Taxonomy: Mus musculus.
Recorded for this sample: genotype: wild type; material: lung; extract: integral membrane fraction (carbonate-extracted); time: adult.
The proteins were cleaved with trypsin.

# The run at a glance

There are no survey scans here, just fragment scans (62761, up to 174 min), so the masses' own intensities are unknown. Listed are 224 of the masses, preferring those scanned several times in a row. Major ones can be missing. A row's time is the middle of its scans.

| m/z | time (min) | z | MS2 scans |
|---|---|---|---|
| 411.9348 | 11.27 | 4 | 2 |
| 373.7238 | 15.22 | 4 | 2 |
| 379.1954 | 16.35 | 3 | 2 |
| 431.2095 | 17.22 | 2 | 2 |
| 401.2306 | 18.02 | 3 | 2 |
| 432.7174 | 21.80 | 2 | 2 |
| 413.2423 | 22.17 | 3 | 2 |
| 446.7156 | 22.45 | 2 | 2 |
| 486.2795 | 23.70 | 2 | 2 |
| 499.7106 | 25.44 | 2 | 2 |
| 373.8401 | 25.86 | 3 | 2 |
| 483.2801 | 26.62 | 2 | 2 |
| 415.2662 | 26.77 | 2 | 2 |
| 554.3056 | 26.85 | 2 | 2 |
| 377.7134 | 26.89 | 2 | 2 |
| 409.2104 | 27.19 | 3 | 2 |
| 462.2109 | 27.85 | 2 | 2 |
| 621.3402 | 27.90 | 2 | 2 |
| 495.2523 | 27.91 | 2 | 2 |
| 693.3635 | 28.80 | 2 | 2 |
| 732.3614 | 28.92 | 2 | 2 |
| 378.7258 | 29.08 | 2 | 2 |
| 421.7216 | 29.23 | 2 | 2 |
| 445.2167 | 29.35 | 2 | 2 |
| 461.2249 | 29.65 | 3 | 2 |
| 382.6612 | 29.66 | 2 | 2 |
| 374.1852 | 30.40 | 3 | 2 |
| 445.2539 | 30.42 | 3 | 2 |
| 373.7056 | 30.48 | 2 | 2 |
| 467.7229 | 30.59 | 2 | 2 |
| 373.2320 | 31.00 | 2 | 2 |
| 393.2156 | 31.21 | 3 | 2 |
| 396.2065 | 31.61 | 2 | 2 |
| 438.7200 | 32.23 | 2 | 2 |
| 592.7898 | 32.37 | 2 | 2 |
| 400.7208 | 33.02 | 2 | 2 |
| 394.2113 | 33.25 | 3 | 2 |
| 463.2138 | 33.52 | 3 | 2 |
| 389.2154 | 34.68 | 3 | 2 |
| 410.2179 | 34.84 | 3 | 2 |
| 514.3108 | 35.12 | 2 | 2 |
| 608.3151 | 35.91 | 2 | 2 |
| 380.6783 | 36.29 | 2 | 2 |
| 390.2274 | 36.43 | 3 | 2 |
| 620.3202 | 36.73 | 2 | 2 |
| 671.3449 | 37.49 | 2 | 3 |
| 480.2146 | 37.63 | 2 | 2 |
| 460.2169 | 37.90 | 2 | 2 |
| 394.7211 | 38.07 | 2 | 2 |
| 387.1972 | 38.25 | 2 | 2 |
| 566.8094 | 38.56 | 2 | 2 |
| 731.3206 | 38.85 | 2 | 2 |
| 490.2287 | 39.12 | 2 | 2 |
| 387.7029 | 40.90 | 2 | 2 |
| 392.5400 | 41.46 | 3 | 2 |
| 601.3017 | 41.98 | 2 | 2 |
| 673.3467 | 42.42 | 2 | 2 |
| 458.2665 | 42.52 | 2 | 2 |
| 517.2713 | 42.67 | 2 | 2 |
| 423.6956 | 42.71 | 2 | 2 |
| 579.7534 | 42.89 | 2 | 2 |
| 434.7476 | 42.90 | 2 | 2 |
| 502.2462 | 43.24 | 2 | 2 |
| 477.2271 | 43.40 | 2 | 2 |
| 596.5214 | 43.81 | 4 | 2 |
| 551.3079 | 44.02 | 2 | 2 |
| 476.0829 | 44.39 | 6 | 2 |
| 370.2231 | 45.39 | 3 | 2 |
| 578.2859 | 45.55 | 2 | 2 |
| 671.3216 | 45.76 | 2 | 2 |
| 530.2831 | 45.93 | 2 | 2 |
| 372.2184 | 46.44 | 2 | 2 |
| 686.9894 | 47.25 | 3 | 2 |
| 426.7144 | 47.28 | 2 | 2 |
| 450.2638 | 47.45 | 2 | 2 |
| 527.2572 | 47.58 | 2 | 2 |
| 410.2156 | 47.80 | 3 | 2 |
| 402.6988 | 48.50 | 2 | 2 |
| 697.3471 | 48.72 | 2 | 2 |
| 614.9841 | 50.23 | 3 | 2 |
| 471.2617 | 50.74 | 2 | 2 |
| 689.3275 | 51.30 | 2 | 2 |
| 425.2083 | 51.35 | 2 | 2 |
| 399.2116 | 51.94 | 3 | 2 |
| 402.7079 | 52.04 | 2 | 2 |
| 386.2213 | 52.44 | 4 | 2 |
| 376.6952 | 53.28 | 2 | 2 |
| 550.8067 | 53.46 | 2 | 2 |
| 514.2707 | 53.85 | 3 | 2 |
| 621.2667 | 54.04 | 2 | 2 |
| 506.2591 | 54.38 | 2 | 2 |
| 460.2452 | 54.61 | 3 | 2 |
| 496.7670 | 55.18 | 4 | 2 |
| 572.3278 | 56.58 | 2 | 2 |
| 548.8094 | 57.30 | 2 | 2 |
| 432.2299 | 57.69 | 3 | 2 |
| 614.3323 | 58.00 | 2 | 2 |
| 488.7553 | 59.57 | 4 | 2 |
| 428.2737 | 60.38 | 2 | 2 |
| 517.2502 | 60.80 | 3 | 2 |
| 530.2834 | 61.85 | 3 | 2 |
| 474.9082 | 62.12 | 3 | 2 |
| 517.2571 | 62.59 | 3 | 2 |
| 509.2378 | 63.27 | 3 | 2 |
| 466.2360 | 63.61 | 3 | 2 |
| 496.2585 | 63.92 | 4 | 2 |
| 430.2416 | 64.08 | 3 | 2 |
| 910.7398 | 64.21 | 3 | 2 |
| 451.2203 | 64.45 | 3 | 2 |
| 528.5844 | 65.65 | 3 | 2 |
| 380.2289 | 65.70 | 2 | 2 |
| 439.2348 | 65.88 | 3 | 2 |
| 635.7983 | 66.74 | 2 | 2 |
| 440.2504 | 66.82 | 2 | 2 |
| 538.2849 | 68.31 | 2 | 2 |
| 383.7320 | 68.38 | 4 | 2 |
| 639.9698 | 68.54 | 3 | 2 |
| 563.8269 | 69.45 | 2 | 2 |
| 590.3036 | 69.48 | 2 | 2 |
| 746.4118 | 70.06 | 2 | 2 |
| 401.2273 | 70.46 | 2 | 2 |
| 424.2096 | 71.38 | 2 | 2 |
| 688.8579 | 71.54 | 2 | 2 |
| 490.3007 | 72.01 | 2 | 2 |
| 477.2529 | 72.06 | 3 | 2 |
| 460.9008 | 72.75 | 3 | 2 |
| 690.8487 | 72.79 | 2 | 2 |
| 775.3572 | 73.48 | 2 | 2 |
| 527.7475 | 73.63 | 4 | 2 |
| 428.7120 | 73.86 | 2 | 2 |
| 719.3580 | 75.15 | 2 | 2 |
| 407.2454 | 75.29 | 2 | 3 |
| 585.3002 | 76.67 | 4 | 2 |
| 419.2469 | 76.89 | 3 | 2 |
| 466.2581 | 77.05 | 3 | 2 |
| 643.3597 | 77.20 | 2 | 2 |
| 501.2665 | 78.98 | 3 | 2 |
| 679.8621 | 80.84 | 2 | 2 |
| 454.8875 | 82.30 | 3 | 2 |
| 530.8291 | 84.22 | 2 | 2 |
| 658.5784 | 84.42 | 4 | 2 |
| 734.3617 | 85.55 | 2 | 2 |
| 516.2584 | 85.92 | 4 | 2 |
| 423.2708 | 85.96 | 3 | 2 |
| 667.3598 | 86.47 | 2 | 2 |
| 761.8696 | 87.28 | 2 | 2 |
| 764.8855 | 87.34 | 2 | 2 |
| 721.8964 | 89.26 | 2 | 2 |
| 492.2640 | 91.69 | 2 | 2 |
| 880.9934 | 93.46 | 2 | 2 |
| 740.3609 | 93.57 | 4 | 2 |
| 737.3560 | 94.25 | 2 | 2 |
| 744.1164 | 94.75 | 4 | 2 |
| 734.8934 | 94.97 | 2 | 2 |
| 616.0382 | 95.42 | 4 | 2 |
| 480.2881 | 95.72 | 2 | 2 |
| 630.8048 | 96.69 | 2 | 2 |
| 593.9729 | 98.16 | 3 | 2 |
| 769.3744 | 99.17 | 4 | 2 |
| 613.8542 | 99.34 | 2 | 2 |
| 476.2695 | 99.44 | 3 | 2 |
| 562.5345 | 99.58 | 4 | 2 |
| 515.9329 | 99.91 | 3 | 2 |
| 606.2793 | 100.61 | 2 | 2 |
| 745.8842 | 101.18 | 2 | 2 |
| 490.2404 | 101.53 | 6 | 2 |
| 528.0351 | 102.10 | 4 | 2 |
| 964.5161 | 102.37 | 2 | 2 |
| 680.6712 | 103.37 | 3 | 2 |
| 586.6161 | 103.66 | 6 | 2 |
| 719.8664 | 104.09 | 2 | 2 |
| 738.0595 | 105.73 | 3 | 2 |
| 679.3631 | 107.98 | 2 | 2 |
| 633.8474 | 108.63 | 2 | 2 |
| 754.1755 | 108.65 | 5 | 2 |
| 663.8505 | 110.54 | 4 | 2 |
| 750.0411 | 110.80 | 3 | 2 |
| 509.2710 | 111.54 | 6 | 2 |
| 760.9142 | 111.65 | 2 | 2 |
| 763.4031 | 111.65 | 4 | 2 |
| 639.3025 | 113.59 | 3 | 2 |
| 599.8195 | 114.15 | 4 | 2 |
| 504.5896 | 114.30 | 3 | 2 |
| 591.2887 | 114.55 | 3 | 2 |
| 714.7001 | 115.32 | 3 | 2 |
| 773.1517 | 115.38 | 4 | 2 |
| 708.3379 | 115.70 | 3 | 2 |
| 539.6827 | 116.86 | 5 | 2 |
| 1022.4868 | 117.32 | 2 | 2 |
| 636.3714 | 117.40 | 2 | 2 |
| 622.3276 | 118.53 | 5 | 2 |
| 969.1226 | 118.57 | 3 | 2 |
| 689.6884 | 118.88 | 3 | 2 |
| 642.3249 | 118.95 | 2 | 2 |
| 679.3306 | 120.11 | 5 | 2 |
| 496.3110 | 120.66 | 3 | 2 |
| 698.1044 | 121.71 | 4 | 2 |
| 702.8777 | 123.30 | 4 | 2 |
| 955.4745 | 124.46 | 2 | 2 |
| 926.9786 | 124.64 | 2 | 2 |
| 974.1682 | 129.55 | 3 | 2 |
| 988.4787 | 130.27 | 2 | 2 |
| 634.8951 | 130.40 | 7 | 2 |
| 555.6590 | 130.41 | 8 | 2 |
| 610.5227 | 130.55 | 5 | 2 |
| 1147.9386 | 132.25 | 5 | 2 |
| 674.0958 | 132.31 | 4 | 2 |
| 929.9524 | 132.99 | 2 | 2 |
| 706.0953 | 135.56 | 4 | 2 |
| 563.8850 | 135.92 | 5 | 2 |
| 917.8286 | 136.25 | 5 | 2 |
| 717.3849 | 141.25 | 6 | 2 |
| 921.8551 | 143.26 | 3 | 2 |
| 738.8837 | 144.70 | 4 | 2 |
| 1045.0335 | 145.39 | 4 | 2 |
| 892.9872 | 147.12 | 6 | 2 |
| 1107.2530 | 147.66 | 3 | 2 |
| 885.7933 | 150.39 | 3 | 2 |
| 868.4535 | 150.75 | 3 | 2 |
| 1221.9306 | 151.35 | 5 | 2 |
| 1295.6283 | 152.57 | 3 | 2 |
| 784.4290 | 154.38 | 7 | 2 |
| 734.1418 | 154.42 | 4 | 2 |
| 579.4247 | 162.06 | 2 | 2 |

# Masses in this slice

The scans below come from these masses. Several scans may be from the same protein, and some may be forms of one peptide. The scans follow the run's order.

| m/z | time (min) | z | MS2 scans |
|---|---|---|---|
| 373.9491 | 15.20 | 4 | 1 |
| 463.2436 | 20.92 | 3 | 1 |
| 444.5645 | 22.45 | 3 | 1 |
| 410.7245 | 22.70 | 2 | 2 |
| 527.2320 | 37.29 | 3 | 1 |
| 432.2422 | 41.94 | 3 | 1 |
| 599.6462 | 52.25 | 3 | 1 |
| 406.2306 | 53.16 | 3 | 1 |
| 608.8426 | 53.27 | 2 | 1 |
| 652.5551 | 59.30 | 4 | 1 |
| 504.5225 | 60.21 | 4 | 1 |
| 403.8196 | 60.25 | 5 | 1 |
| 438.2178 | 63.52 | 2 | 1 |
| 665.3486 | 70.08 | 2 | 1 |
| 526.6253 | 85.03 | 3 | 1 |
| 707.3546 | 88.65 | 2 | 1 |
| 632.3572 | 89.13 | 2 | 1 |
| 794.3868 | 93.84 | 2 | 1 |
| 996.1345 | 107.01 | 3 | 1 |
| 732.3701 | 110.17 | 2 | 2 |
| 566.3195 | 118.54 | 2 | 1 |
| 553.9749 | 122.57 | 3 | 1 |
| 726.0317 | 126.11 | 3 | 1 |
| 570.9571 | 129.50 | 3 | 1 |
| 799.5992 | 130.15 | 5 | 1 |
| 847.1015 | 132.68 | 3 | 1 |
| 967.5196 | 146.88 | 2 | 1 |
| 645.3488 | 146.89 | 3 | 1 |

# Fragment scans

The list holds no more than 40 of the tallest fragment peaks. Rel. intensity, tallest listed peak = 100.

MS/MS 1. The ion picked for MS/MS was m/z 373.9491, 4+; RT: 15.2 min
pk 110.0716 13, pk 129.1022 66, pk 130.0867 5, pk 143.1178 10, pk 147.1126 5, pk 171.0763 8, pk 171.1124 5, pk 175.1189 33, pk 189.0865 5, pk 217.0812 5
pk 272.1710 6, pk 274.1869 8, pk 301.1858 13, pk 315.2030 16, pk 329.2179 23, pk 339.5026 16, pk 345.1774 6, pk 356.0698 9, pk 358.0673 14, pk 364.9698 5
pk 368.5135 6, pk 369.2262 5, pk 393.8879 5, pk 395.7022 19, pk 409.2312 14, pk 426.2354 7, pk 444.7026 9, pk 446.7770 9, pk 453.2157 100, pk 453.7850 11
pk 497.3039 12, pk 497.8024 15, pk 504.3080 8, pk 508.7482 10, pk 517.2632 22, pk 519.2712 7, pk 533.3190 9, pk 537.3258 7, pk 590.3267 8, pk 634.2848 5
Putative IDs:
1. TDPPKAHVTHHPR [medium]
2. SEPPKAHVTHHPR [very low]
The evidence is split between these peptides.
Interpreted peaks (top candidate):
* 175.12 = y1 +R
* 272.17 = y2 +P
* 409.23 = y3 +H
* 590.33 = y10 2+
* 393.89 = y10 3+
* 426.24 = y11 3+ +P
* 217.08 = b2 +TD
* 189.09 = a2
* 110.07 = imm(H)

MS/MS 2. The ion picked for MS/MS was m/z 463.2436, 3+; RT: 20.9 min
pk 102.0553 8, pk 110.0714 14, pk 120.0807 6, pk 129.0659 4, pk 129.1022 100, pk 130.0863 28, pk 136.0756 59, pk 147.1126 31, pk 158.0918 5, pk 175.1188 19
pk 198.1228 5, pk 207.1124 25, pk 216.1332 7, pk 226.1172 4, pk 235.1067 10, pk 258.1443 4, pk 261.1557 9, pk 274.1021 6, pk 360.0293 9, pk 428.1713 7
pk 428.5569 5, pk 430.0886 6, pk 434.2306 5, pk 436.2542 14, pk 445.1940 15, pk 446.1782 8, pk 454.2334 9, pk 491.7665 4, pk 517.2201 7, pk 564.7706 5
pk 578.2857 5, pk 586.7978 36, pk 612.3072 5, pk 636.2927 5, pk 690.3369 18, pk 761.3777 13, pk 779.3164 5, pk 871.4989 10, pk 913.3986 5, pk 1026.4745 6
Putative IDs:
1. SKD[Carbamidomethyl]EPQRETLK [very low]
2. SKDE[Carbamidomethyl]PQRETLK [very low]
Too few site-determining ions to place the modification firmly.
Interpreted peaks (top candidate):
* 147.11 = y1 +K
* 871.50 = y7
* 436.25 = y7 2+
* 586.80 = y9 2+ +D[Carbamidomethyl]E
* 434.23 = y10 3+ +K
* 216.13 = b2 +SK
* 517.22 = b4 +D[Carbamidomethyl]E
* 564.77 = b9 2+
* 129.10 = y1-H2O
* 130.09 = y1-NH3
* 491.77 = y8-H2O 2+
* 578.29 = y9-NH3 2+
* 198.12 = b2-H2O
* 612.31 = b10-H2O 2+
* 102.06 = imm(E)

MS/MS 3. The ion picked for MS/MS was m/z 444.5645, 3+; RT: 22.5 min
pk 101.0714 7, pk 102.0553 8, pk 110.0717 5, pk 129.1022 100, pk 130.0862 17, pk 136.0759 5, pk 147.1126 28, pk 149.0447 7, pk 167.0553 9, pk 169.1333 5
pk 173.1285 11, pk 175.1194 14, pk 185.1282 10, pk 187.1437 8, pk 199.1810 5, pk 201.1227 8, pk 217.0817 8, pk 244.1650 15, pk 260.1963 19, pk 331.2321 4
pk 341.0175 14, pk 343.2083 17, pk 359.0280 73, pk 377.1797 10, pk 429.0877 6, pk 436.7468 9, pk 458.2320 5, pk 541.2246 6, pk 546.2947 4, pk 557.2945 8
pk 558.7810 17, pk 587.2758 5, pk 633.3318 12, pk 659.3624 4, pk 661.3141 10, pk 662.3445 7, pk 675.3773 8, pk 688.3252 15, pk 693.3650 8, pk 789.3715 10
Putative IDs:
1. SKDEPQ[Deamidated]RETLK [medium]
Interpreted peaks:
* 147.11 = y1 +K
* 260.20 = y2 +L
* 436.75 = y7 2+
* 558.78 = y9 2+ +DE
* 129.10 = y1-H2O
* 130.09 = y1-NH3
* 102.06 = imm(E)

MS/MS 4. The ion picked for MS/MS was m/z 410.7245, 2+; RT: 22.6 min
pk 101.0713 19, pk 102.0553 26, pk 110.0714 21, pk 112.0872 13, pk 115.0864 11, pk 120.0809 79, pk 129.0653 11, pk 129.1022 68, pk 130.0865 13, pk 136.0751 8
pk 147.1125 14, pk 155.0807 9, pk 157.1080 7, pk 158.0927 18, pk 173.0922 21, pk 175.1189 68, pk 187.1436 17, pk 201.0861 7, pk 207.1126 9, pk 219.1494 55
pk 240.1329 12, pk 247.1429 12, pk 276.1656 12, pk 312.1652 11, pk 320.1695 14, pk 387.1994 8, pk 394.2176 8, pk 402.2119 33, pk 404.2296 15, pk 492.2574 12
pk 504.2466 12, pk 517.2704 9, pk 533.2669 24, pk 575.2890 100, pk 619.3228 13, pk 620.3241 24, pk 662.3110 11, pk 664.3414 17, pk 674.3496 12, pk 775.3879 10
Putative IDs:
1. RFTSPGR [high]
Interpreted peaks:
* 175.12 = y1 +R
* 517.27 = y5
* 664.34 = y6 +F
* 492.26 = b4
* 157.11 = y1-H2O
* 158.09 = y1-NH3
* 312.17 = y3-NH3
* 402.21 = precursor-NH3 2+
* 112.09 = imm(R-NH3)
* 120.08 = imm(F)

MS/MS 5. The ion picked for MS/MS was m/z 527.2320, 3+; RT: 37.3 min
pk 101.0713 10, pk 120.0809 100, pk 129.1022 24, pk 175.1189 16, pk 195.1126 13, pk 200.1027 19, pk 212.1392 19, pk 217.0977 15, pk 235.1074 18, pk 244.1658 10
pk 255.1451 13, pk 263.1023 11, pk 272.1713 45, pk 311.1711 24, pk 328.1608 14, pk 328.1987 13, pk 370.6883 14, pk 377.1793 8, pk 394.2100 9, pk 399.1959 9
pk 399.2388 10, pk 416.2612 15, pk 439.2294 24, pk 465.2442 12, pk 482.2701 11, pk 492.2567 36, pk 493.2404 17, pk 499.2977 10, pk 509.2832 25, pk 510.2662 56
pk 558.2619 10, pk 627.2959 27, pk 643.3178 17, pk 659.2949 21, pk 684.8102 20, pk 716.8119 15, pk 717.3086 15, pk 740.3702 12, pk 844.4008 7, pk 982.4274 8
Putative IDs:
1. FDSDAENPRM[Oxidation]EPR [fairly high]
Interpreted peaks:
* 175.12 = y1 +R
* 272.17 = y2 +P
* 558.26 = y9 2+
* 659.29 = y11 2+ +SD
* 716.81 = y12 2+ +D
* 263.10 = b2 +FD
* 255.15 = y2-NH3
* 627.30 = y11-CH4SO 2+
* 684.81 = y12-CH4SO 2+
* 235.11 = a2
* 120.08 = imm(F)
* 717.31 = y12 2+ isotope

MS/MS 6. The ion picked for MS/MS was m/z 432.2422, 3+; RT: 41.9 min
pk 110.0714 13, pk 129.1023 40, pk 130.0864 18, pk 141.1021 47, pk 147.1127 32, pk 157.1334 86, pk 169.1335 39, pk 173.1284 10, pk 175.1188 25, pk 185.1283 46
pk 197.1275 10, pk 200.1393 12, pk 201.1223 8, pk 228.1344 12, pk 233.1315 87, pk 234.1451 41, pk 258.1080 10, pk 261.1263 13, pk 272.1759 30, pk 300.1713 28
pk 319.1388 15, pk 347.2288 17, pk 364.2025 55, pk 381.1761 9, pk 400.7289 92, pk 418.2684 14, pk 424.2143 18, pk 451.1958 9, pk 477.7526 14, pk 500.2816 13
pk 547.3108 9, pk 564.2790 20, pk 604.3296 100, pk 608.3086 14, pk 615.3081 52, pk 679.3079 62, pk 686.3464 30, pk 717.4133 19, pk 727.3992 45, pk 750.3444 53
Putative IDs:
1. LNIGAEKDHGIK [fairly high]
Interpreted peaks:
* 147.11 = y1 +K
* 477.75 = y9 2+
* 228.13 = b2 +LN
* 129.10 = y1-H2O
* 130.09 = y1-NH3
* 200.14 = a2
* 110.07 = imm(H)
Likely interfering peptide: LADLM[Oxidation]ER, 2+, precursor 432.22. Ions: y1 175.12, b2 185.13, y3 451.20, y4 564.28, y5 679.31, y6 750.34

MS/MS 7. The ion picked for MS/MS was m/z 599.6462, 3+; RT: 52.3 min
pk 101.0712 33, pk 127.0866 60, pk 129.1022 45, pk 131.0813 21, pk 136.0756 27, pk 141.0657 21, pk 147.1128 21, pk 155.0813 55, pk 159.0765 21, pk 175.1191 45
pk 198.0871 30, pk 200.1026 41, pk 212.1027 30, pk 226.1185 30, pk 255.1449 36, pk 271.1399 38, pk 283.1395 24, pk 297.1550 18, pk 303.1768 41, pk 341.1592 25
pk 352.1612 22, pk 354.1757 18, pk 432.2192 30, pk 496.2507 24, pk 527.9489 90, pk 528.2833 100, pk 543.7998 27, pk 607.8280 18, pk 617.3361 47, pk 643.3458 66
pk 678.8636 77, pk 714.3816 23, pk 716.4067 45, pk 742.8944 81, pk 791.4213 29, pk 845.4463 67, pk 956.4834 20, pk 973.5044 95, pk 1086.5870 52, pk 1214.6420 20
Putative IDs: no peptide assigned

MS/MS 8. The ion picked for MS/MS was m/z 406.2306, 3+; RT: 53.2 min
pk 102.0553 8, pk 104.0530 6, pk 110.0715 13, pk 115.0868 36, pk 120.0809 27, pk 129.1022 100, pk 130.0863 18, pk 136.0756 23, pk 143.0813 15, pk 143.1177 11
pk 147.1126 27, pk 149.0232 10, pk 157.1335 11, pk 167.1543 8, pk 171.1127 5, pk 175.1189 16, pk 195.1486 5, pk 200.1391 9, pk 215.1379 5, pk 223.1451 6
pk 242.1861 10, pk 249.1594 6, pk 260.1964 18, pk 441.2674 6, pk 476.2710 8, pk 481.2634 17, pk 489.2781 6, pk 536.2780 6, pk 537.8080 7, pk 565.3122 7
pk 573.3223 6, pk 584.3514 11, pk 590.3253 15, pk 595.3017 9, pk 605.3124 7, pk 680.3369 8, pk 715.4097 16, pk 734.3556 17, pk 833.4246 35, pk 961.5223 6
Putative IDs:
1. AALKVEESELK [high]
Interpreted peaks:
* 147.11 = y1 +K
* 260.20 = y2 +L
* 476.27 = y4 +SE
* 605.31 = y5 +E
* 734.36 = y6 +E
* 833.42 = y7 +V
* 961.52 = y8 +K
* 481.26 = y8 2+
* 537.81 = y9 2+ +L
* 573.32 = y10 2+ +A
* 143.08 = b2 +AA
* 129.10 = y1-H2O
* 130.09 = y1-NH3
* 242.19 = y2-H2O
* 115.09 = a2
* 102.06 = imm(E)

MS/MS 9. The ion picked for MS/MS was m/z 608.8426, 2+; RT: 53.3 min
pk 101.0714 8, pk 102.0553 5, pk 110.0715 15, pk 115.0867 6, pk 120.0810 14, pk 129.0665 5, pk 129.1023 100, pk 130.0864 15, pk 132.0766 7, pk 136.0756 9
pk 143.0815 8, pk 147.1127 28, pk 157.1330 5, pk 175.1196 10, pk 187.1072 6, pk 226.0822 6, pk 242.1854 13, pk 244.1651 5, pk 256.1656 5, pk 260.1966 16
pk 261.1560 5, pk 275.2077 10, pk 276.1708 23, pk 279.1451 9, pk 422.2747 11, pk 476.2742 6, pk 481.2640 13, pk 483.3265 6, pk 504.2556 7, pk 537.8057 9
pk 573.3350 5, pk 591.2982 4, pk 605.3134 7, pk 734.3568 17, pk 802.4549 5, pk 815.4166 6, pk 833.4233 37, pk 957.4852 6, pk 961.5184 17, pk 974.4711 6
Same neutral mass as scan 8, at another charge and at about the same time. Shared peaks include scan 8's y2, y4, y5, y6, y7, y8, y8 2+ and y9 2+.
Putative IDs:
1. AALKVEESELK [high]
Interpreted peaks:
* 147.11 = y1 +K
* 260.20 = y2 +L
* 476.27 = y4 +SE
* 605.31 = y5 +E
* 734.36 = y6 +E
* 833.42 = y7 +V
* 961.52 = y8 +K
* 481.26 = y8 2+
* 537.81 = y9 2+ +L
* 143.08 = b2 +AA
* 256.17 = b3 +L
* 483.33 = b5 +KV
* 957.49 = b9
* 129.10 = y1-H2O
* 130.09 = y1-NH3
* 242.19 = y2-H2O
* 815.42 = y7-H2O
* 115.09 = a2
* 102.06 = imm(E)

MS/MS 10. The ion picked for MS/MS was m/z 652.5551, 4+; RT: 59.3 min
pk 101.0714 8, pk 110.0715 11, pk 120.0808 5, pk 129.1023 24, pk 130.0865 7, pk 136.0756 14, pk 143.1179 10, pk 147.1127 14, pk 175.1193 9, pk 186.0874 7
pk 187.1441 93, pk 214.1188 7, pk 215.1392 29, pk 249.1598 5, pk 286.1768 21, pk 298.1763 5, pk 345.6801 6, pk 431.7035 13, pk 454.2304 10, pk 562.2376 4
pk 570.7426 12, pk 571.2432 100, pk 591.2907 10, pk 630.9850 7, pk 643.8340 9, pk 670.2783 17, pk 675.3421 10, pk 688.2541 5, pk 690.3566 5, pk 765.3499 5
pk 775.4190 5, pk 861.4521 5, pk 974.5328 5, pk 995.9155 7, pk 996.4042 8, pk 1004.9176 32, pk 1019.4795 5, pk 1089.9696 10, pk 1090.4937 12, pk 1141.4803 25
Putative IDs:
1. TITIAVPDKATHDGSSC[Trioxidation]GDDRNSAK [very low]
Interpreted peaks:
* 147.11 = y1 +K
* 690.36 = y6
* 345.68 = y6 2+
* 431.70 = y8 2+ +GD
* 1004.92 = y19 2+
* 670.28 = y19 3+
* 1089.97 = y21 2+ +AV
* 215.14 = b2 +TI
* 129.10 = y1-H2O
* 130.09 = y1-NH3
* 995.92 = y19-H2O 2+
* 996.40 = y19-NH3 2+
* 298.18 = b3-H2O
* 187.14 = a2
* 286.18 = int TIA
* 110.07 = imm(H)

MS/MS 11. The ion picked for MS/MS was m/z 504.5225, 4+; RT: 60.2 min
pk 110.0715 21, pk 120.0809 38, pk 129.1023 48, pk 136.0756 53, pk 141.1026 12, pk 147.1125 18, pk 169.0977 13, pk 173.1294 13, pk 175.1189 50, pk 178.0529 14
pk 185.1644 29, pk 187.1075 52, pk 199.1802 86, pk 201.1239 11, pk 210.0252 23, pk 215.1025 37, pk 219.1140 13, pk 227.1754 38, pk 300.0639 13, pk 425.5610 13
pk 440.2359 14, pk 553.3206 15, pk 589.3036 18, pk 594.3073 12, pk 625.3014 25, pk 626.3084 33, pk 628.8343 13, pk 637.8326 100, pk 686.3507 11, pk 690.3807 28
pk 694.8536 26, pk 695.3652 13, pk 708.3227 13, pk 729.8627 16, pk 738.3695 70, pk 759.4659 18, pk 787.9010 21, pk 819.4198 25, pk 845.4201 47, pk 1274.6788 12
Putative IDs:
1. ILVDVSNPTEKEHLQHR [high]
Interpreted peaks:
* 175.12 = y1 +R
* 440.24 = y3 +QH
* 553.32 = y4 +L
* 690.38 = y5 +H
* 819.42 = y6 +E
* 589.30 = y9 2+ +TEK
* 637.83 = y10 2+ +P
* 425.56 = y10 3+
* 694.85 = y11 2+ +N
* 738.37 = y12 2+ +S
* 787.90 = y13 2+ +V
* 845.42 = y14 2+ +D
* 227.18 = b2 +IL
* 628.83 = y10-H2O 2+
* 729.86 = y12-NH3 2+
* 199.18 = a2
* 169.10 = int VS-H2O
* 187.11 = int VS
* 215.10 = int VD
* 110.07 = imm(H)

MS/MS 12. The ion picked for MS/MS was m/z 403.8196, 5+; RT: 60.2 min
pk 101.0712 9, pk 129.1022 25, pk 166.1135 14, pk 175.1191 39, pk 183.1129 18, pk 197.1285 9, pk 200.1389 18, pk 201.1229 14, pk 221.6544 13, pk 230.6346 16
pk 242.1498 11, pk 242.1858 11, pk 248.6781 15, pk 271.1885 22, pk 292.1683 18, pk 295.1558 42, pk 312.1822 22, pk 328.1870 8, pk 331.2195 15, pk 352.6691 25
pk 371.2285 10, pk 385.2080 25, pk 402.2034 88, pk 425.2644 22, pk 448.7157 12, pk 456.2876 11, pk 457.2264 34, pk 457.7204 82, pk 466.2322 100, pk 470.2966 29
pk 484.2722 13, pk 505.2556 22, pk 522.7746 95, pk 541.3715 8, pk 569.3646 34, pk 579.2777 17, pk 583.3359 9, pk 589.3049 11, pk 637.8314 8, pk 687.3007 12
The same neutral mass as scan 11, in a different charge state and at about the same time. Shared peaks include scan 11's y1, y9 2+ and y10 2+.
Putative IDs:
1. ILVDVSNPTEKEHLQHR [fairly high]
Interpreted peaks:
* 175.12 = y1 +R
* 312.18 = y2 +H
* 589.30 = y9 2+
* 637.83 = y10 2+ +P
* 295.16 = y2-NH3
* 101.07 = imm(Q)

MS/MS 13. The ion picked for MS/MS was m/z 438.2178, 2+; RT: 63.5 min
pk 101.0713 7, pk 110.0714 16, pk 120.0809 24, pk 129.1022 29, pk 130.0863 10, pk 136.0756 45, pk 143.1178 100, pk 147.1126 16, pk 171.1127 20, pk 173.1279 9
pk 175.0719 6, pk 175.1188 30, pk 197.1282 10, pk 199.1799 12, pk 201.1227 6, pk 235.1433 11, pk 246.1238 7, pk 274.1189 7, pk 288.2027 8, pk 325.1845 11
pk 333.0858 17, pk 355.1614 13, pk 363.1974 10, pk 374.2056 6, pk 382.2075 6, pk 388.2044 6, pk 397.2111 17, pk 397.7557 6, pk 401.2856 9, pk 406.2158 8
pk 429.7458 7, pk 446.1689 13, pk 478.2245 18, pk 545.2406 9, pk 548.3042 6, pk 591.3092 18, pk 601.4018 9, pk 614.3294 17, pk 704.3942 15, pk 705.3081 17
Putative IDs: none found

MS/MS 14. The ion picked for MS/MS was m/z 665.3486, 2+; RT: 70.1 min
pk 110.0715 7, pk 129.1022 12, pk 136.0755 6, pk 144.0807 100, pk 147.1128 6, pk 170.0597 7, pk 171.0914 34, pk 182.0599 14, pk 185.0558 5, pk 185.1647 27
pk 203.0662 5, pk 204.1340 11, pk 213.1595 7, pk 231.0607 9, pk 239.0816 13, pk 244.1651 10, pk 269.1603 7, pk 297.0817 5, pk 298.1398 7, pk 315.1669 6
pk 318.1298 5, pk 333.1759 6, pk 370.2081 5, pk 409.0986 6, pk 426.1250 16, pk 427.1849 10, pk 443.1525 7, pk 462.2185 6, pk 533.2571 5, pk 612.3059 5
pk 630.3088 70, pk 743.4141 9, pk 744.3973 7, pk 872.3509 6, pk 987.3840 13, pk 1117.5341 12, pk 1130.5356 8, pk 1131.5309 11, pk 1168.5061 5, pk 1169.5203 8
Putative IDs:
1. LVDSDGSLAEVPK [fairly high]
Interpreted peaks:
* 147.11 = y1 +K
* 244.17 = y2 +P
* 1117.53 = y11
* 213.16 = b2 +LV
* 129.10 = y1-H2O
* 185.16 = a2

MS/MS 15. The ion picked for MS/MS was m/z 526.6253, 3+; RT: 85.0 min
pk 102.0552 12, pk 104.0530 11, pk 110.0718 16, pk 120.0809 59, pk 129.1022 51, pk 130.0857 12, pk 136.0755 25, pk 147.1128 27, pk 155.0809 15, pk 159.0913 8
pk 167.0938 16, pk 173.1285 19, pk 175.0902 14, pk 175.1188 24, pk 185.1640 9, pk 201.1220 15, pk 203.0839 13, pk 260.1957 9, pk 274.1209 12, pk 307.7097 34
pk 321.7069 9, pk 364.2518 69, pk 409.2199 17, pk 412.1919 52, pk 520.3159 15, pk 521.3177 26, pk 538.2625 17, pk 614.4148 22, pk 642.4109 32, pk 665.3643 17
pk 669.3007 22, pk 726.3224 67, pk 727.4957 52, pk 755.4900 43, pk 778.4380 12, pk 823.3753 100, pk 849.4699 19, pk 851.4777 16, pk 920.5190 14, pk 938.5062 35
Putative IDs:
1. FKRPIIPGMEFSR [high]
Interpreted peaks:
* 175.12 = y1 +R
* 409.22 = y3 +FS
* 538.26 = y4 +E
* 669.30 = y5 +M
* 726.32 = y6 +G
* 823.38 = y7 +P
* 412.19 = y7 2+
* 642.41 = b5
* 321.71 = b5 2+
* 755.49 = b6 +I
* 614.41 = a5
* 727.50 = a6
* 155.08 = int PG
* 102.06 = imm(E)
* 104.05 = imm(M)
* 120.08 = imm(F)

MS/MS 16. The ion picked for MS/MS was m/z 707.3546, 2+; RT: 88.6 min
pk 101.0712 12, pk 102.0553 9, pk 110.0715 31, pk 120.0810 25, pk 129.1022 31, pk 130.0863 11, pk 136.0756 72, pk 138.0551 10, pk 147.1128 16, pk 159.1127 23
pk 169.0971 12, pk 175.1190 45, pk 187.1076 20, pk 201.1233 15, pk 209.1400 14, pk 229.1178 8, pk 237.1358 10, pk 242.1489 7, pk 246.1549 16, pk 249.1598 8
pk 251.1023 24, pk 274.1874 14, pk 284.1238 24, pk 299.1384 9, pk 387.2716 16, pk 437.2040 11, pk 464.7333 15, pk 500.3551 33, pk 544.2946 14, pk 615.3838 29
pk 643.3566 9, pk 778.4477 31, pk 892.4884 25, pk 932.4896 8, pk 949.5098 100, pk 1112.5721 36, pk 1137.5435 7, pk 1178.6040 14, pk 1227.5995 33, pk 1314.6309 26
Putative IDs:
1. VSDYGNYDIIVR [high]
Interpreted peaks:
* 175.12 = y1 +R
* 274.19 = y2 +V
* 387.27 = y3 +I
* 500.36 = y4 +I
* 615.38 = y5 +D
* 778.45 = y6 +Y
* 892.49 = y7 +N
* 949.51 = y8 +G
* 1112.57 = y9 +Y
* 1227.60 = y10 +D
* 1314.63 = y11 +S
* 187.11 = b2 +VS
* 932.49 = y8-NH3
* 169.10 = b2-H2O
* 284.12 = b3-H2O
* 159.11 = a2
* 201.12 = int DI-CO
* 229.12 = int DI
* 136.08 = imm(Y)

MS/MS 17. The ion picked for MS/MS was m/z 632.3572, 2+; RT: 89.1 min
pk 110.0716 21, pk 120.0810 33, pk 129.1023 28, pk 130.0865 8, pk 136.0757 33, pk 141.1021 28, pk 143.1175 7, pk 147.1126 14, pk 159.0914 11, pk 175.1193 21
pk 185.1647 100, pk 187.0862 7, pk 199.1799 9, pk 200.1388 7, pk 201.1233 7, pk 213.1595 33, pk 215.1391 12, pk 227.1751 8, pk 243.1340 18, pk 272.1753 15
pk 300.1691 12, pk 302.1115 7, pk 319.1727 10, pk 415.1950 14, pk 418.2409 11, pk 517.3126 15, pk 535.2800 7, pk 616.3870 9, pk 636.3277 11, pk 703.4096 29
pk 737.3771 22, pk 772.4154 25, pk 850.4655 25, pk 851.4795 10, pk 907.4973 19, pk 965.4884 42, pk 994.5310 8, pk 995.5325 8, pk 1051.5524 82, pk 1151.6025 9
Putative IDs:
1. LVGSGFSVVVGSR [high]
Interpreted peaks:
* 175.12 = y1 +R
* 319.17 = y3 +GS
* 418.24 = y4 +V
* 517.31 = y5 +V
* 703.41 = y7 +SV
* 907.50 = y9 +GF
* 994.53 = y10 +S
* 1051.55 = y11 +G
* 213.16 = b2 +LV
* 185.16 = a2
* 120.08 = imm(F)
* 995.53 = y10 isotope

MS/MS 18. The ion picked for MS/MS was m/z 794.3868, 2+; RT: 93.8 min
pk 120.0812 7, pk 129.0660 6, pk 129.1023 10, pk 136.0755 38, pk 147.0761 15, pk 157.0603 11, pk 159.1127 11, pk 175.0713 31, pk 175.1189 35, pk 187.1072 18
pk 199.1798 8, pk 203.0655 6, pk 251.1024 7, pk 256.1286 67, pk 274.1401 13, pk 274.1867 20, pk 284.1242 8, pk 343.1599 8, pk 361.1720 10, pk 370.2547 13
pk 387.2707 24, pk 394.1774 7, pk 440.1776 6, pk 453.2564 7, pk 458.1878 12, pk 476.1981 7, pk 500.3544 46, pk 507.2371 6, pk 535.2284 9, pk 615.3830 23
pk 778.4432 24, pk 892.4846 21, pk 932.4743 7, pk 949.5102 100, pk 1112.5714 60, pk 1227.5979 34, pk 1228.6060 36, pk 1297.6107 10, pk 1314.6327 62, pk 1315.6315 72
Compared with scan 16, the neutral mass is about 174.06 Da heavier. Shared peaks include scan 16's y4, y5, y6, y7, y8, y9, y10 and y11. Shifted by that mass: scan 16's b2 to 361.17 (b4 here).
Putative IDs:
1. SSVSDYGNYDIIVR [high]
Interpreted peaks:
* 175.12 = y1 +R
* 274.19 = y2 +V
* 387.27 = y3 +I
* 500.35 = y4 +I
* 615.38 = y5 +D
* 778.44 = y6 +Y
* 892.48 = y7 +N
* 949.51 = y8 +G
* 1112.57 = y9 +Y
* 1227.60 = y10 +D
* 1314.63 = y11 +S
* 175.07 = b2 +SS
* 274.14 = b3 +V
* 361.17 = b4 +S
* 476.20 = b5 +D
* 932.47 = y8-NH3
* 1297.61 = y11-NH3
* 157.06 = b2-H2O
* 256.13 = b3-H2O
* 343.16 = b4-H2O
* 458.19 = b5-H2O
* 147.08 = a2
* 159.11 = int SV-CO
* 187.11 = int SV
* 203.07 = int SD
* 136.08 = imm(Y)
* 1228.61 = y10 isotope
* 1315.63 = y11 isotope

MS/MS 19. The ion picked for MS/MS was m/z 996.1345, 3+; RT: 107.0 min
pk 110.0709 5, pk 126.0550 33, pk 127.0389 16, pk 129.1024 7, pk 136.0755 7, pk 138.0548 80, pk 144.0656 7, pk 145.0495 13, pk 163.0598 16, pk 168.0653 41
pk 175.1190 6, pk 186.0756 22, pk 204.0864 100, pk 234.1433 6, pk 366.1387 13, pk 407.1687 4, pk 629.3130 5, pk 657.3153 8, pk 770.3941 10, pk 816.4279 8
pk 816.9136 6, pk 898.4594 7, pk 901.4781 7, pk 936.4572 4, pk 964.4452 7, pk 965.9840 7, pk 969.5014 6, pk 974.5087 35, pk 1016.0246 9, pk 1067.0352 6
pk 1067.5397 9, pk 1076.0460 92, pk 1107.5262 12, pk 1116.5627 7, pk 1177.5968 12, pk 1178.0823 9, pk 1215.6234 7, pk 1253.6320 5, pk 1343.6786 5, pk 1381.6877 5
Putative IDs:
1. YWGIHLQAFVQN[Glycan:HexNAc2Hex3Fuc1]GTVSK [fairly high]
Interpreted peaks:
* 234.14 = y2 +SK
* 407.17 = b3 +YWG
* 657.32 = b5 +IH
* 770.39 = b6 +L
* 898.46 = b7 +Q
* 969.50 = b8 +A
* 1116.56 = b9 +F
* 1215.62 = b10 +V
* 1343.68 = b11 +Q
* 129.10 = y1-H2O
* 629.31 = a5
* 138.05 = HexNAc fragment oxonium
* 144.07 = HexNAc fragment oxonium
* 168.07 = HexNAc-2H2O oxonium
* 186.08 = HexNAc-H2O oxonium
* 204.09 = HexNAc oxonium
* 366.14 = HexHexNAc oxonium
* 974.51 = Y0 2+
* 1076.05 = Y1 2+
* 1177.60 = Y2 2+
* 110.07 = imm(H)
* 136.08 = imm(Y)

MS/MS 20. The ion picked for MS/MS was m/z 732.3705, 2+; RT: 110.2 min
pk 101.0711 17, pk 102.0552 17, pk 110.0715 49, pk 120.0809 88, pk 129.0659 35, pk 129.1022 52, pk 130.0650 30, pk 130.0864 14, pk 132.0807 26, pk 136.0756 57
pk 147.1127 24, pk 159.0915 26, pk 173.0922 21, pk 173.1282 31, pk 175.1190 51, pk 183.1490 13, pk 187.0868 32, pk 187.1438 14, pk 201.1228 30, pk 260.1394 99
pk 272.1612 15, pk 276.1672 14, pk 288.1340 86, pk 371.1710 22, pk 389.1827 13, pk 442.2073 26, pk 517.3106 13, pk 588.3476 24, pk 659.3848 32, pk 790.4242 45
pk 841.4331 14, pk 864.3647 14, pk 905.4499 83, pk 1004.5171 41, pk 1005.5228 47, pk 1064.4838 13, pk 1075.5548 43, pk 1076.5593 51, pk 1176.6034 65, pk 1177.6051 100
Putative IDs:
1. TWTAVDMAAQITR [high]
Interpreted peaks:
* 175.12 = y1 +R
* 276.17 = y2 +T
* 517.31 = y4 +QI
* 588.35 = y5 +A
* 659.38 = y6 +A
* 790.42 = y7 +M
* 905.45 = y8 +D
* 1004.52 = y9 +V
* 1075.55 = y10 +A
* 1176.60 = y11 +T
* 288.13 = b2 +TW
* 389.18 = b3 +T
* 371.17 = b3-H2O
* 442.21 = b4-H2O
* 260.14 = a2
* 173.09 = int TA
* 272.16 = int TAV
* 101.07 = imm(Q)
* 159.09 = imm(W)
* 1005.52 = y9 isotope
* 1076.56 = y10 isotope

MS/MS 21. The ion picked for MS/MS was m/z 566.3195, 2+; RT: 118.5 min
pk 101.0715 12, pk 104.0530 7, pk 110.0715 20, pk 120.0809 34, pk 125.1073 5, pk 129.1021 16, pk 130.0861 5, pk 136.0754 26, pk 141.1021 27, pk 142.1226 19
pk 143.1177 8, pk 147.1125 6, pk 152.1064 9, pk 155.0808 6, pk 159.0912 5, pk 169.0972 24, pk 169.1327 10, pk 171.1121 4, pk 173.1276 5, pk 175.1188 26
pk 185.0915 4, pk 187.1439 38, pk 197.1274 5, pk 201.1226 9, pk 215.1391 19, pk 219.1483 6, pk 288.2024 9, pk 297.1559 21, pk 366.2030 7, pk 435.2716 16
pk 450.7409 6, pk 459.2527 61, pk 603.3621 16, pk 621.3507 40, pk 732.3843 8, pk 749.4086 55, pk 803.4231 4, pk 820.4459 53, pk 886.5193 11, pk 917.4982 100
Putative IDs:
1. LTPAQWFLR [high]
Interpreted peaks:
* 175.12 = y1 +R
* 288.20 = y2 +L
* 435.27 = y3 +F
* 621.35 = y4 +W
* 749.41 = y5 +Q
* 820.45 = y6 +A
* 917.50 = y7 +P
* 459.25 = y7 2+
* 215.14 = b2 +LT
* 732.38 = y5-NH3
* 803.42 = y6-NH3
* 450.74 = y7-NH3 2+
* 197.13 = b2-H2O
* 187.14 = a2
* 141.10 = int PA-CO
* 169.10 = int PA
* 297.16 = int PAQ
* 101.07 = imm(Q)
* 120.08 = imm(F)
* 159.09 = imm(W)

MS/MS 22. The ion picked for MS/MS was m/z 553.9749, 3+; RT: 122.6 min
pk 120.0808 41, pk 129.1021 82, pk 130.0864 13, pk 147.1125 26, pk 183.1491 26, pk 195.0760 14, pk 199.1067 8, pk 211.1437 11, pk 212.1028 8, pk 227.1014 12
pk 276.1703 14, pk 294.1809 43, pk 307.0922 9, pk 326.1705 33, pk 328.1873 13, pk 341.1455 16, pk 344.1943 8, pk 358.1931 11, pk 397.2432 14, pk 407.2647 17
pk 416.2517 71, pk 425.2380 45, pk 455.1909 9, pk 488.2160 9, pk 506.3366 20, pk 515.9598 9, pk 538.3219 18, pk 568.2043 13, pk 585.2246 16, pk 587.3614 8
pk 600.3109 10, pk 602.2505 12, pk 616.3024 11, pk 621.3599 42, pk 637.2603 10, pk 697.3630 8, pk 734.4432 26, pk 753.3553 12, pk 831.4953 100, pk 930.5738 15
Putative IDs:
1. NPENFKVPLDVIFK [high]
Interpreted peaks:
* 147.11 = y1 +K
* 294.18 = y2 +F
* 407.26 = y3 +I
* 506.34 = y4 +V
* 621.36 = y5 +D
* 734.44 = y6 +L
* 831.50 = y7 +P
* 416.25 = y7 2+
* 515.96 = y13 3+
* 212.10 = b2 +NP
* 341.15 = b3 +E
* 455.19 = b4 +N
* 602.25 = b5 +F
* 129.10 = y1-H2O
* 130.09 = y1-NH3
* 276.17 = y2-H2O
* 195.08 = b2-NH3
* 585.22 = b5-NH3
* 183.15 = int PL-CO
* 199.11 = int PE-CO
* 211.14 = int PL
* 227.10 = int PE
* 326.17 = int PLD
* 328.19 = int LDV
* 425.24 = int VPLD
* 488.22 = int PENF
* 538.32 = int PLDVI
* 120.08 = imm(F)

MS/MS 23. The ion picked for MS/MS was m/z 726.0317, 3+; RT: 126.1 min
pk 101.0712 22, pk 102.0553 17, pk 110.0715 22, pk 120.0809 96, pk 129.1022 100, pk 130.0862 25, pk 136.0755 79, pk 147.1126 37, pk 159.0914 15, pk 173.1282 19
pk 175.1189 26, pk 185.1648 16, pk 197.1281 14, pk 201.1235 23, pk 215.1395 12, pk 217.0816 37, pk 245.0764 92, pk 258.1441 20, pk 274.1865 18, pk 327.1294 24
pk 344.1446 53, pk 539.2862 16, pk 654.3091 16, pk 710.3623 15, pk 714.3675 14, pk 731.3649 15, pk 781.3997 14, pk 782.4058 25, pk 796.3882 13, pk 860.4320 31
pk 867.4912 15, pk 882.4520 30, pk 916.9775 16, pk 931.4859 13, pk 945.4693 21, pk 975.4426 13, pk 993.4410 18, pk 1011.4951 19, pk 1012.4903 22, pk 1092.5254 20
Putative IDs:
1. DEVIKELQEFYKDTYQK [high]
Interpreted peaks:
* 147.11 = y1 +K
* 539.29 = y4 +TYQ
* 654.31 = y5 +D
* 782.41 = y6 +K
* 945.47 = y7 +Y
* 1092.53 = y8 +F
* 796.39 = y12 2+
* 860.43 = y13 2+ +K
* 916.98 = y14 2+ +I
* 245.08 = b2 +DE
* 344.14 = b3 +V
* 714.37 = b6 +IKE
* 129.10 = y1-H2O
* 130.09 = y1-NH3
* 258.14 = y2-NH3
* 217.08 = a2
* 101.07 = imm(Q)
* 102.06 = imm(E)
* 120.08 = imm(F)
* 136.08 = imm(Y)

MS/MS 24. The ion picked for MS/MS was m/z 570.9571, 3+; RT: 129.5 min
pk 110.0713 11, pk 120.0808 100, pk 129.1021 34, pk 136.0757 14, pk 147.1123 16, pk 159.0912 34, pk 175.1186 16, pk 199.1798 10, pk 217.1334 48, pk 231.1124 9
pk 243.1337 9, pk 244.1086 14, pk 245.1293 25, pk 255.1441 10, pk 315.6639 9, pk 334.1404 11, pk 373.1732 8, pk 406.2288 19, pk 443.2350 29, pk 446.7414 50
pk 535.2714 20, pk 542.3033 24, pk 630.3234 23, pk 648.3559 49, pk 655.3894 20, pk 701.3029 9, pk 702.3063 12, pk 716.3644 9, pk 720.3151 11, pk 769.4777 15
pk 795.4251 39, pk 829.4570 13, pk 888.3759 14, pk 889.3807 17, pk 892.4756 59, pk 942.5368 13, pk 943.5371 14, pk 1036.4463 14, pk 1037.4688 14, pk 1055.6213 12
Putative IDs:
1. EFADSLGVPFLETSAK [fairly high]
Interpreted peaks:
* 147.11 = y1 +K
* 406.23 = y4 +TSA
* 535.27 = y5 +E
* 648.36 = y6 +L
* 795.43 = y7 +F
* 892.48 = y8 +P
* 446.74 = y8 2+
* 720.32 = b7
* 129.10 = y1-H2O
* 702.31 = b7-H2O
* 217.13 = int PF-CO
* 243.13 = int LE
* 245.13 = int PF
* 334.14 = int FAD
* 373.17 = int DSLG
* 120.08 = imm(F)

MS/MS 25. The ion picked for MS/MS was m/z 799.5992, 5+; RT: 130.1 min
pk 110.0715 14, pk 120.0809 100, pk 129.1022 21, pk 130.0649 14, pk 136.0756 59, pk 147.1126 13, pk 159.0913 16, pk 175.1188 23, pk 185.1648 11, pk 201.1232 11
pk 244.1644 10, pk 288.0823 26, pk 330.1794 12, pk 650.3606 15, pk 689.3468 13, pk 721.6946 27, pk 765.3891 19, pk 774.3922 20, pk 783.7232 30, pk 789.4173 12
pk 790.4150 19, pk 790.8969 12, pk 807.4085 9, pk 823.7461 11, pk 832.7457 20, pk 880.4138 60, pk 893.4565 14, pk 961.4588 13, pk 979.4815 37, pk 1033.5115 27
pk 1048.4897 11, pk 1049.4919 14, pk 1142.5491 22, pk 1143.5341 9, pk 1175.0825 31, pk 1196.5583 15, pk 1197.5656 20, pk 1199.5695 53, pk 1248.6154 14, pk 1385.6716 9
Putative IDs:
1. GQHSLQYFHTAVSRPGLGEPWFISVGYVDDTQFVR [fairly high]
Interpreted peaks:
* 175.12 = y1 +R
* 650.36 = y5
* 765.39 = y6 +D
* 880.41 = y7 +D
* 979.48 = y8 +V
* 1142.55 = y9 +Y
* 1385.67 = y12 +SVG
* 961.46 = b8
* 1199.57 = b10 +HT
* 1033.51 = b19 2+
* 689.35 = b19 3+
* 721.69 = b20 3+ +P
* 1175.08 = b21 2+ +W
* 783.72 = b21 3+
* 1248.62 = b22 2+ +F
* 832.75 = b22 3+
* 1049.49 = y18-NH3 2+
* 201.12 = int SL
* 110.07 = imm(H)
* 120.08 = imm(F)
* 136.08 = imm(Y)
* 159.09 = imm(W)

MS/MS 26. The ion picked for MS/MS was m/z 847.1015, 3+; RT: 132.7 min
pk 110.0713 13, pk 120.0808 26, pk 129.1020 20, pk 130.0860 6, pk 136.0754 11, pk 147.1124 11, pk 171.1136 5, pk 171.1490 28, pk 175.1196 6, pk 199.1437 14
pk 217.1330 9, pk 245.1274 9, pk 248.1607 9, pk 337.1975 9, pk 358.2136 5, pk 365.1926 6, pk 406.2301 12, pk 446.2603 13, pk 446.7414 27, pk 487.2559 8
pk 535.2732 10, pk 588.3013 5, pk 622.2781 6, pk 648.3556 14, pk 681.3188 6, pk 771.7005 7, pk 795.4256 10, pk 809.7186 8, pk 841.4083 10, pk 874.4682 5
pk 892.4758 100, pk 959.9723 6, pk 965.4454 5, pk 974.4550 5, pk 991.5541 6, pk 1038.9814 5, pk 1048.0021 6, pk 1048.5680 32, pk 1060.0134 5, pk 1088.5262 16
Against scan 24, this peptide measures about 828.43 Da heavier. The peaks in common include that scan's y1, y4, y5, y6, y7, y8 and y8 2+.
Putative IDs:
1. VVDNTTAKEFADSLGVPFLETSAK [fairly high]
Interpreted peaks:
* 147.11 = y1 +K
* 406.23 = y4 +TSA
* 535.27 = y5 +E
* 648.36 = y6 +L
* 795.43 = y7 +F
* 892.48 = y8 +P
* 446.74 = y8 2+
* 991.55 = y9 +V
* 1048.57 = y10 +G
* 199.14 = b2 +VV
* 129.10 = y1-H2O
* 130.09 = y1-NH3
* 874.47 = y8-H2O
* 1088.53 = b10-NH3
* 681.32 = b13-NH3 2+
* 171.15 = a2
* 171.11 = int LG
* 217.13 = int PF-CO
* 245.13 = int PF
* 358.21 = int PFL
* 487.26 = int PFLE
* 588.30 = int PFLET
* 120.08 = imm(F)

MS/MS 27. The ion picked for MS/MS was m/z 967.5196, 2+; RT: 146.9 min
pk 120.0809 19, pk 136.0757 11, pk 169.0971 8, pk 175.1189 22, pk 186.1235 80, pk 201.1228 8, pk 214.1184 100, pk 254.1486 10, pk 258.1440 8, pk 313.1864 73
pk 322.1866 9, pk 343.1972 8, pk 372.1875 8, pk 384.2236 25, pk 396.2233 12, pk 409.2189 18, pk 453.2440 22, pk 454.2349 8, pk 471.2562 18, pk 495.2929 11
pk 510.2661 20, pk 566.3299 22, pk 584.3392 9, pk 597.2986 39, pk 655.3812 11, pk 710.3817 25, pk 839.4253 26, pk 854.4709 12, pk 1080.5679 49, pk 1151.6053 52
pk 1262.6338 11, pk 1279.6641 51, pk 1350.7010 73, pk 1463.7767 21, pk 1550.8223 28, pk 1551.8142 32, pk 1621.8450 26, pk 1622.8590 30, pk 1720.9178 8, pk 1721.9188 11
Putative IDs:
1. NVVASLAQALQELSTSFR [high]
Interpreted peaks:
* 175.12 = y1 +R
* 322.19 = y2 +F
* 409.22 = y3 +S
* 510.27 = y4 +T
* 597.30 = y5 +S
* 710.38 = y6 +L
* 839.43 = y7 +E
* 1080.57 = y9 +LQ
* 1151.61 = y10 +A
* 1279.66 = y11 +Q
* 1350.70 = y12 +A
* 1463.78 = y13 +L
* 1550.82 = y14 +S
* 1621.85 = y15 +A
* 1720.92 = y16 +V
* 214.12 = b2 +NV
* 313.19 = b3 +V
* 384.22 = b4 +A
* 471.26 = b5 +S
* 584.34 = b6 +L
* 655.38 = b7 +A
* 854.47 = b9 +QA
* 1262.63 = y11-NH3
* 453.24 = b5-H2O
* 566.33 = b6-H2O
* 186.12 = a2
* 201.12 = int SL
* 258.14 = int VAS
* 343.20 = int ASLA
* 120.08 = imm(F)
* 1551.81 = y14 isotope
* 1622.86 = y15 isotope
* 1721.92 = y16 isotope

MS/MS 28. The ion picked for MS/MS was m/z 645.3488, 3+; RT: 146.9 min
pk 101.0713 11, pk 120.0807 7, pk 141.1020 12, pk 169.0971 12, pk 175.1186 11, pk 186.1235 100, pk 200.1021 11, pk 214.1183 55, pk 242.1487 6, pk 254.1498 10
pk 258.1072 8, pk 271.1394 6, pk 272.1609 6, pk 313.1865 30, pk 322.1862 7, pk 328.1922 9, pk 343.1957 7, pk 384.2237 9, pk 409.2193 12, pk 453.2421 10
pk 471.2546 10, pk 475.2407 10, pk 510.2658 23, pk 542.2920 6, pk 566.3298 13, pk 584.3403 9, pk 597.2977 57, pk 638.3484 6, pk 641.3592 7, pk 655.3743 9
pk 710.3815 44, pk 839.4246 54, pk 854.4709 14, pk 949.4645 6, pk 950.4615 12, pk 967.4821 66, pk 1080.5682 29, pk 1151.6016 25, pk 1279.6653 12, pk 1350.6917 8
The same neutral mass as scan 27, in a different charge state and at about the same time. The peaks in common include that scan's y4, y5, y6, y7, y9, y10, y11 and y12.
Putative IDs:
1. NVVASLAQALQELSTSFR [high]
Interpreted peaks:
* 175.12 = y1 +R
* 322.19 = y2 +F
* 409.22 = y3 +S
* 510.27 = y4 +T
* 597.30 = y5 +S
* 710.38 = y6 +L
* 839.42 = y7 +E
* 967.48 = y8 +Q
* 1080.57 = y9 +L
* 1151.60 = y10 +A
* 1279.67 = y11 +Q
* 1350.69 = y12 +A
* 214.12 = b2 +NV
* 313.19 = b3 +V
* 384.22 = b4 +A
* 471.25 = b5 +S
* 584.34 = b6 +L
* 655.37 = b7 +A
* 854.47 = b9 +QA
* 949.46 = y8-H2O
* 950.46 = y8-NH3
* 475.24 = y8-H2O 2+
* 453.24 = b5-H2O
* 566.33 = b6-H2O
* 638.35 = b7-NH3
* 186.12 = a2
* 200.10 = int AQ
* 242.15 = int LQ
* 254.15 = int ASL-H2O
* 258.11 = int QE
* 271.14 = int AQA
* 272.16 = int ASL
* 343.20 = int ASLA
* 101.07 = imm(Q)
* 120.08 = imm(F)

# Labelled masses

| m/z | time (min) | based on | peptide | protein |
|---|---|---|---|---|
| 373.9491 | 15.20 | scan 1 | TDPPKAHVTHHPR (uncertain) | H2-Q7 (or a close relative), if the peptide is right |
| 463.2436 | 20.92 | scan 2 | SKD[Carbamidomethyl]EPQRETLK (only a guess) | Cd9, if the peptide is right |
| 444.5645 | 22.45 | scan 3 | SKDEPQ[Deamidated]RETLK (uncertain) | Cd9, if the peptide is right |
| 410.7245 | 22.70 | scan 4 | RFTSPGR | Agpat1 |
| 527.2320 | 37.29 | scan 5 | FDSDAENPRM[Oxidation]EPR | H2-Q7 (or a close relative) |
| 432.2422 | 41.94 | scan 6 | LNIGAEKDHGIK | S1pr1 |
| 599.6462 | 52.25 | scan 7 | no label | - |
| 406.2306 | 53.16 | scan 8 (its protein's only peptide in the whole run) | AALKVEESELK | Slc40a1 (rests on one peptide) |
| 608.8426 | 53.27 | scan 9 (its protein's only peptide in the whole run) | AALKVEESELK | Slc40a1 (rests on one peptide) |
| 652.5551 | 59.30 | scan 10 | TITIAVPDKATHDGSSC[Trioxidation]GDDRNSAK (only a guess) | Lamp2, if the peptide is right |
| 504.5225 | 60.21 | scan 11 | ILVDVSNPTEKEHLQHR | Steap3 |
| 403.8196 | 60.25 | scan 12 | ILVDVSNPTEKEHLQHR | Steap3 |
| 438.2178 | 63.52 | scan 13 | no label | - |
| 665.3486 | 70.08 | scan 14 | LVDSDGSLAEVPK | Steap3 |
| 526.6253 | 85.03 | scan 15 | FKRPIIPGMEFSR | S1pr1 |
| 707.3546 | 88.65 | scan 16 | VSDYGNYDIIVR | S1pr1 |
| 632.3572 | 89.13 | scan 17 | LVGSGFSVVVGSR | Steap3 |
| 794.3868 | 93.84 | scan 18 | SSVSDYGNYDIIVR | S1pr1 |
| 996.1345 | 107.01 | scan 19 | YWGIHLQAFVQN[Glycan:HexNAc2Hex3Fuc1]GTVSK | Lamp2 |
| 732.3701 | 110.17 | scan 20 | TWTAVDMAAQITR | H2-Q7 (or a close relative) |
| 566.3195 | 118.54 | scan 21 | LTPAQWFLR | S1pr1 |
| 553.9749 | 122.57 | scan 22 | NPENFKVPLDVIFK | Lamp2 |
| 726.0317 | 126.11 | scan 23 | DEVIKELQEFYKDTYQK | Cd9 |
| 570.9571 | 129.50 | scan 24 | EFADSLGVPFLETSAK | Rab1b |
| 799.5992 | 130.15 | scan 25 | GQHSLQYFHTAVSRPGLGEPWFISVGYVDDTQFVR | H2-Q7 (or a close relative) |
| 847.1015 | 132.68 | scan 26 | VVDNTTAKEFADSLGVPFLETSAK | Rab1b |
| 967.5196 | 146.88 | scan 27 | NVVASLAQALQELSTSFR | Stx16 |
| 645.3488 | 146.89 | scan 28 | NVVASLAQALQELSTSFR | Stx16 |

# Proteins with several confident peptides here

- Scans 5, 20 and 25: 3 peptides of H-2 class I histocompatibility antigen, Q7 alpha chain (H2-Q7, P14429). These scans cover residues 22-69 and 153-165 of its 334 residues. Each could also come from a close relative. Scan 1 may belong here too.
- Scans 6, 15, 16, 18 and 21: 5 peptides of Sphingosine 1-phosphate receptor 1 (S1pr1, O08530). These scans cover residues 14-27, 35-46, 112-120 and 340-352 of its 382 residues.
- Scans 11, 12, 14 and 17: 3 peptides of Metalloreductase STEAP3 (Steap3, Q8CI59). These scans cover residues 14-26, 47-59 and 110-126 of its 488 residues.
- Scans 19 and 22: 2 peptides of Lysosome-associated membrane glycoprotein 2 (Lamp2, P17047). These scans cover residues 135-148 and 164-180 of its 415 residues. Scan 10 may belong here too.
- Scans 24 and 26: 2 peptides of Ras-related protein Rab-1B (Rab1b, Q9D1G1). These scans cover residues 130-153 of its 201 residues.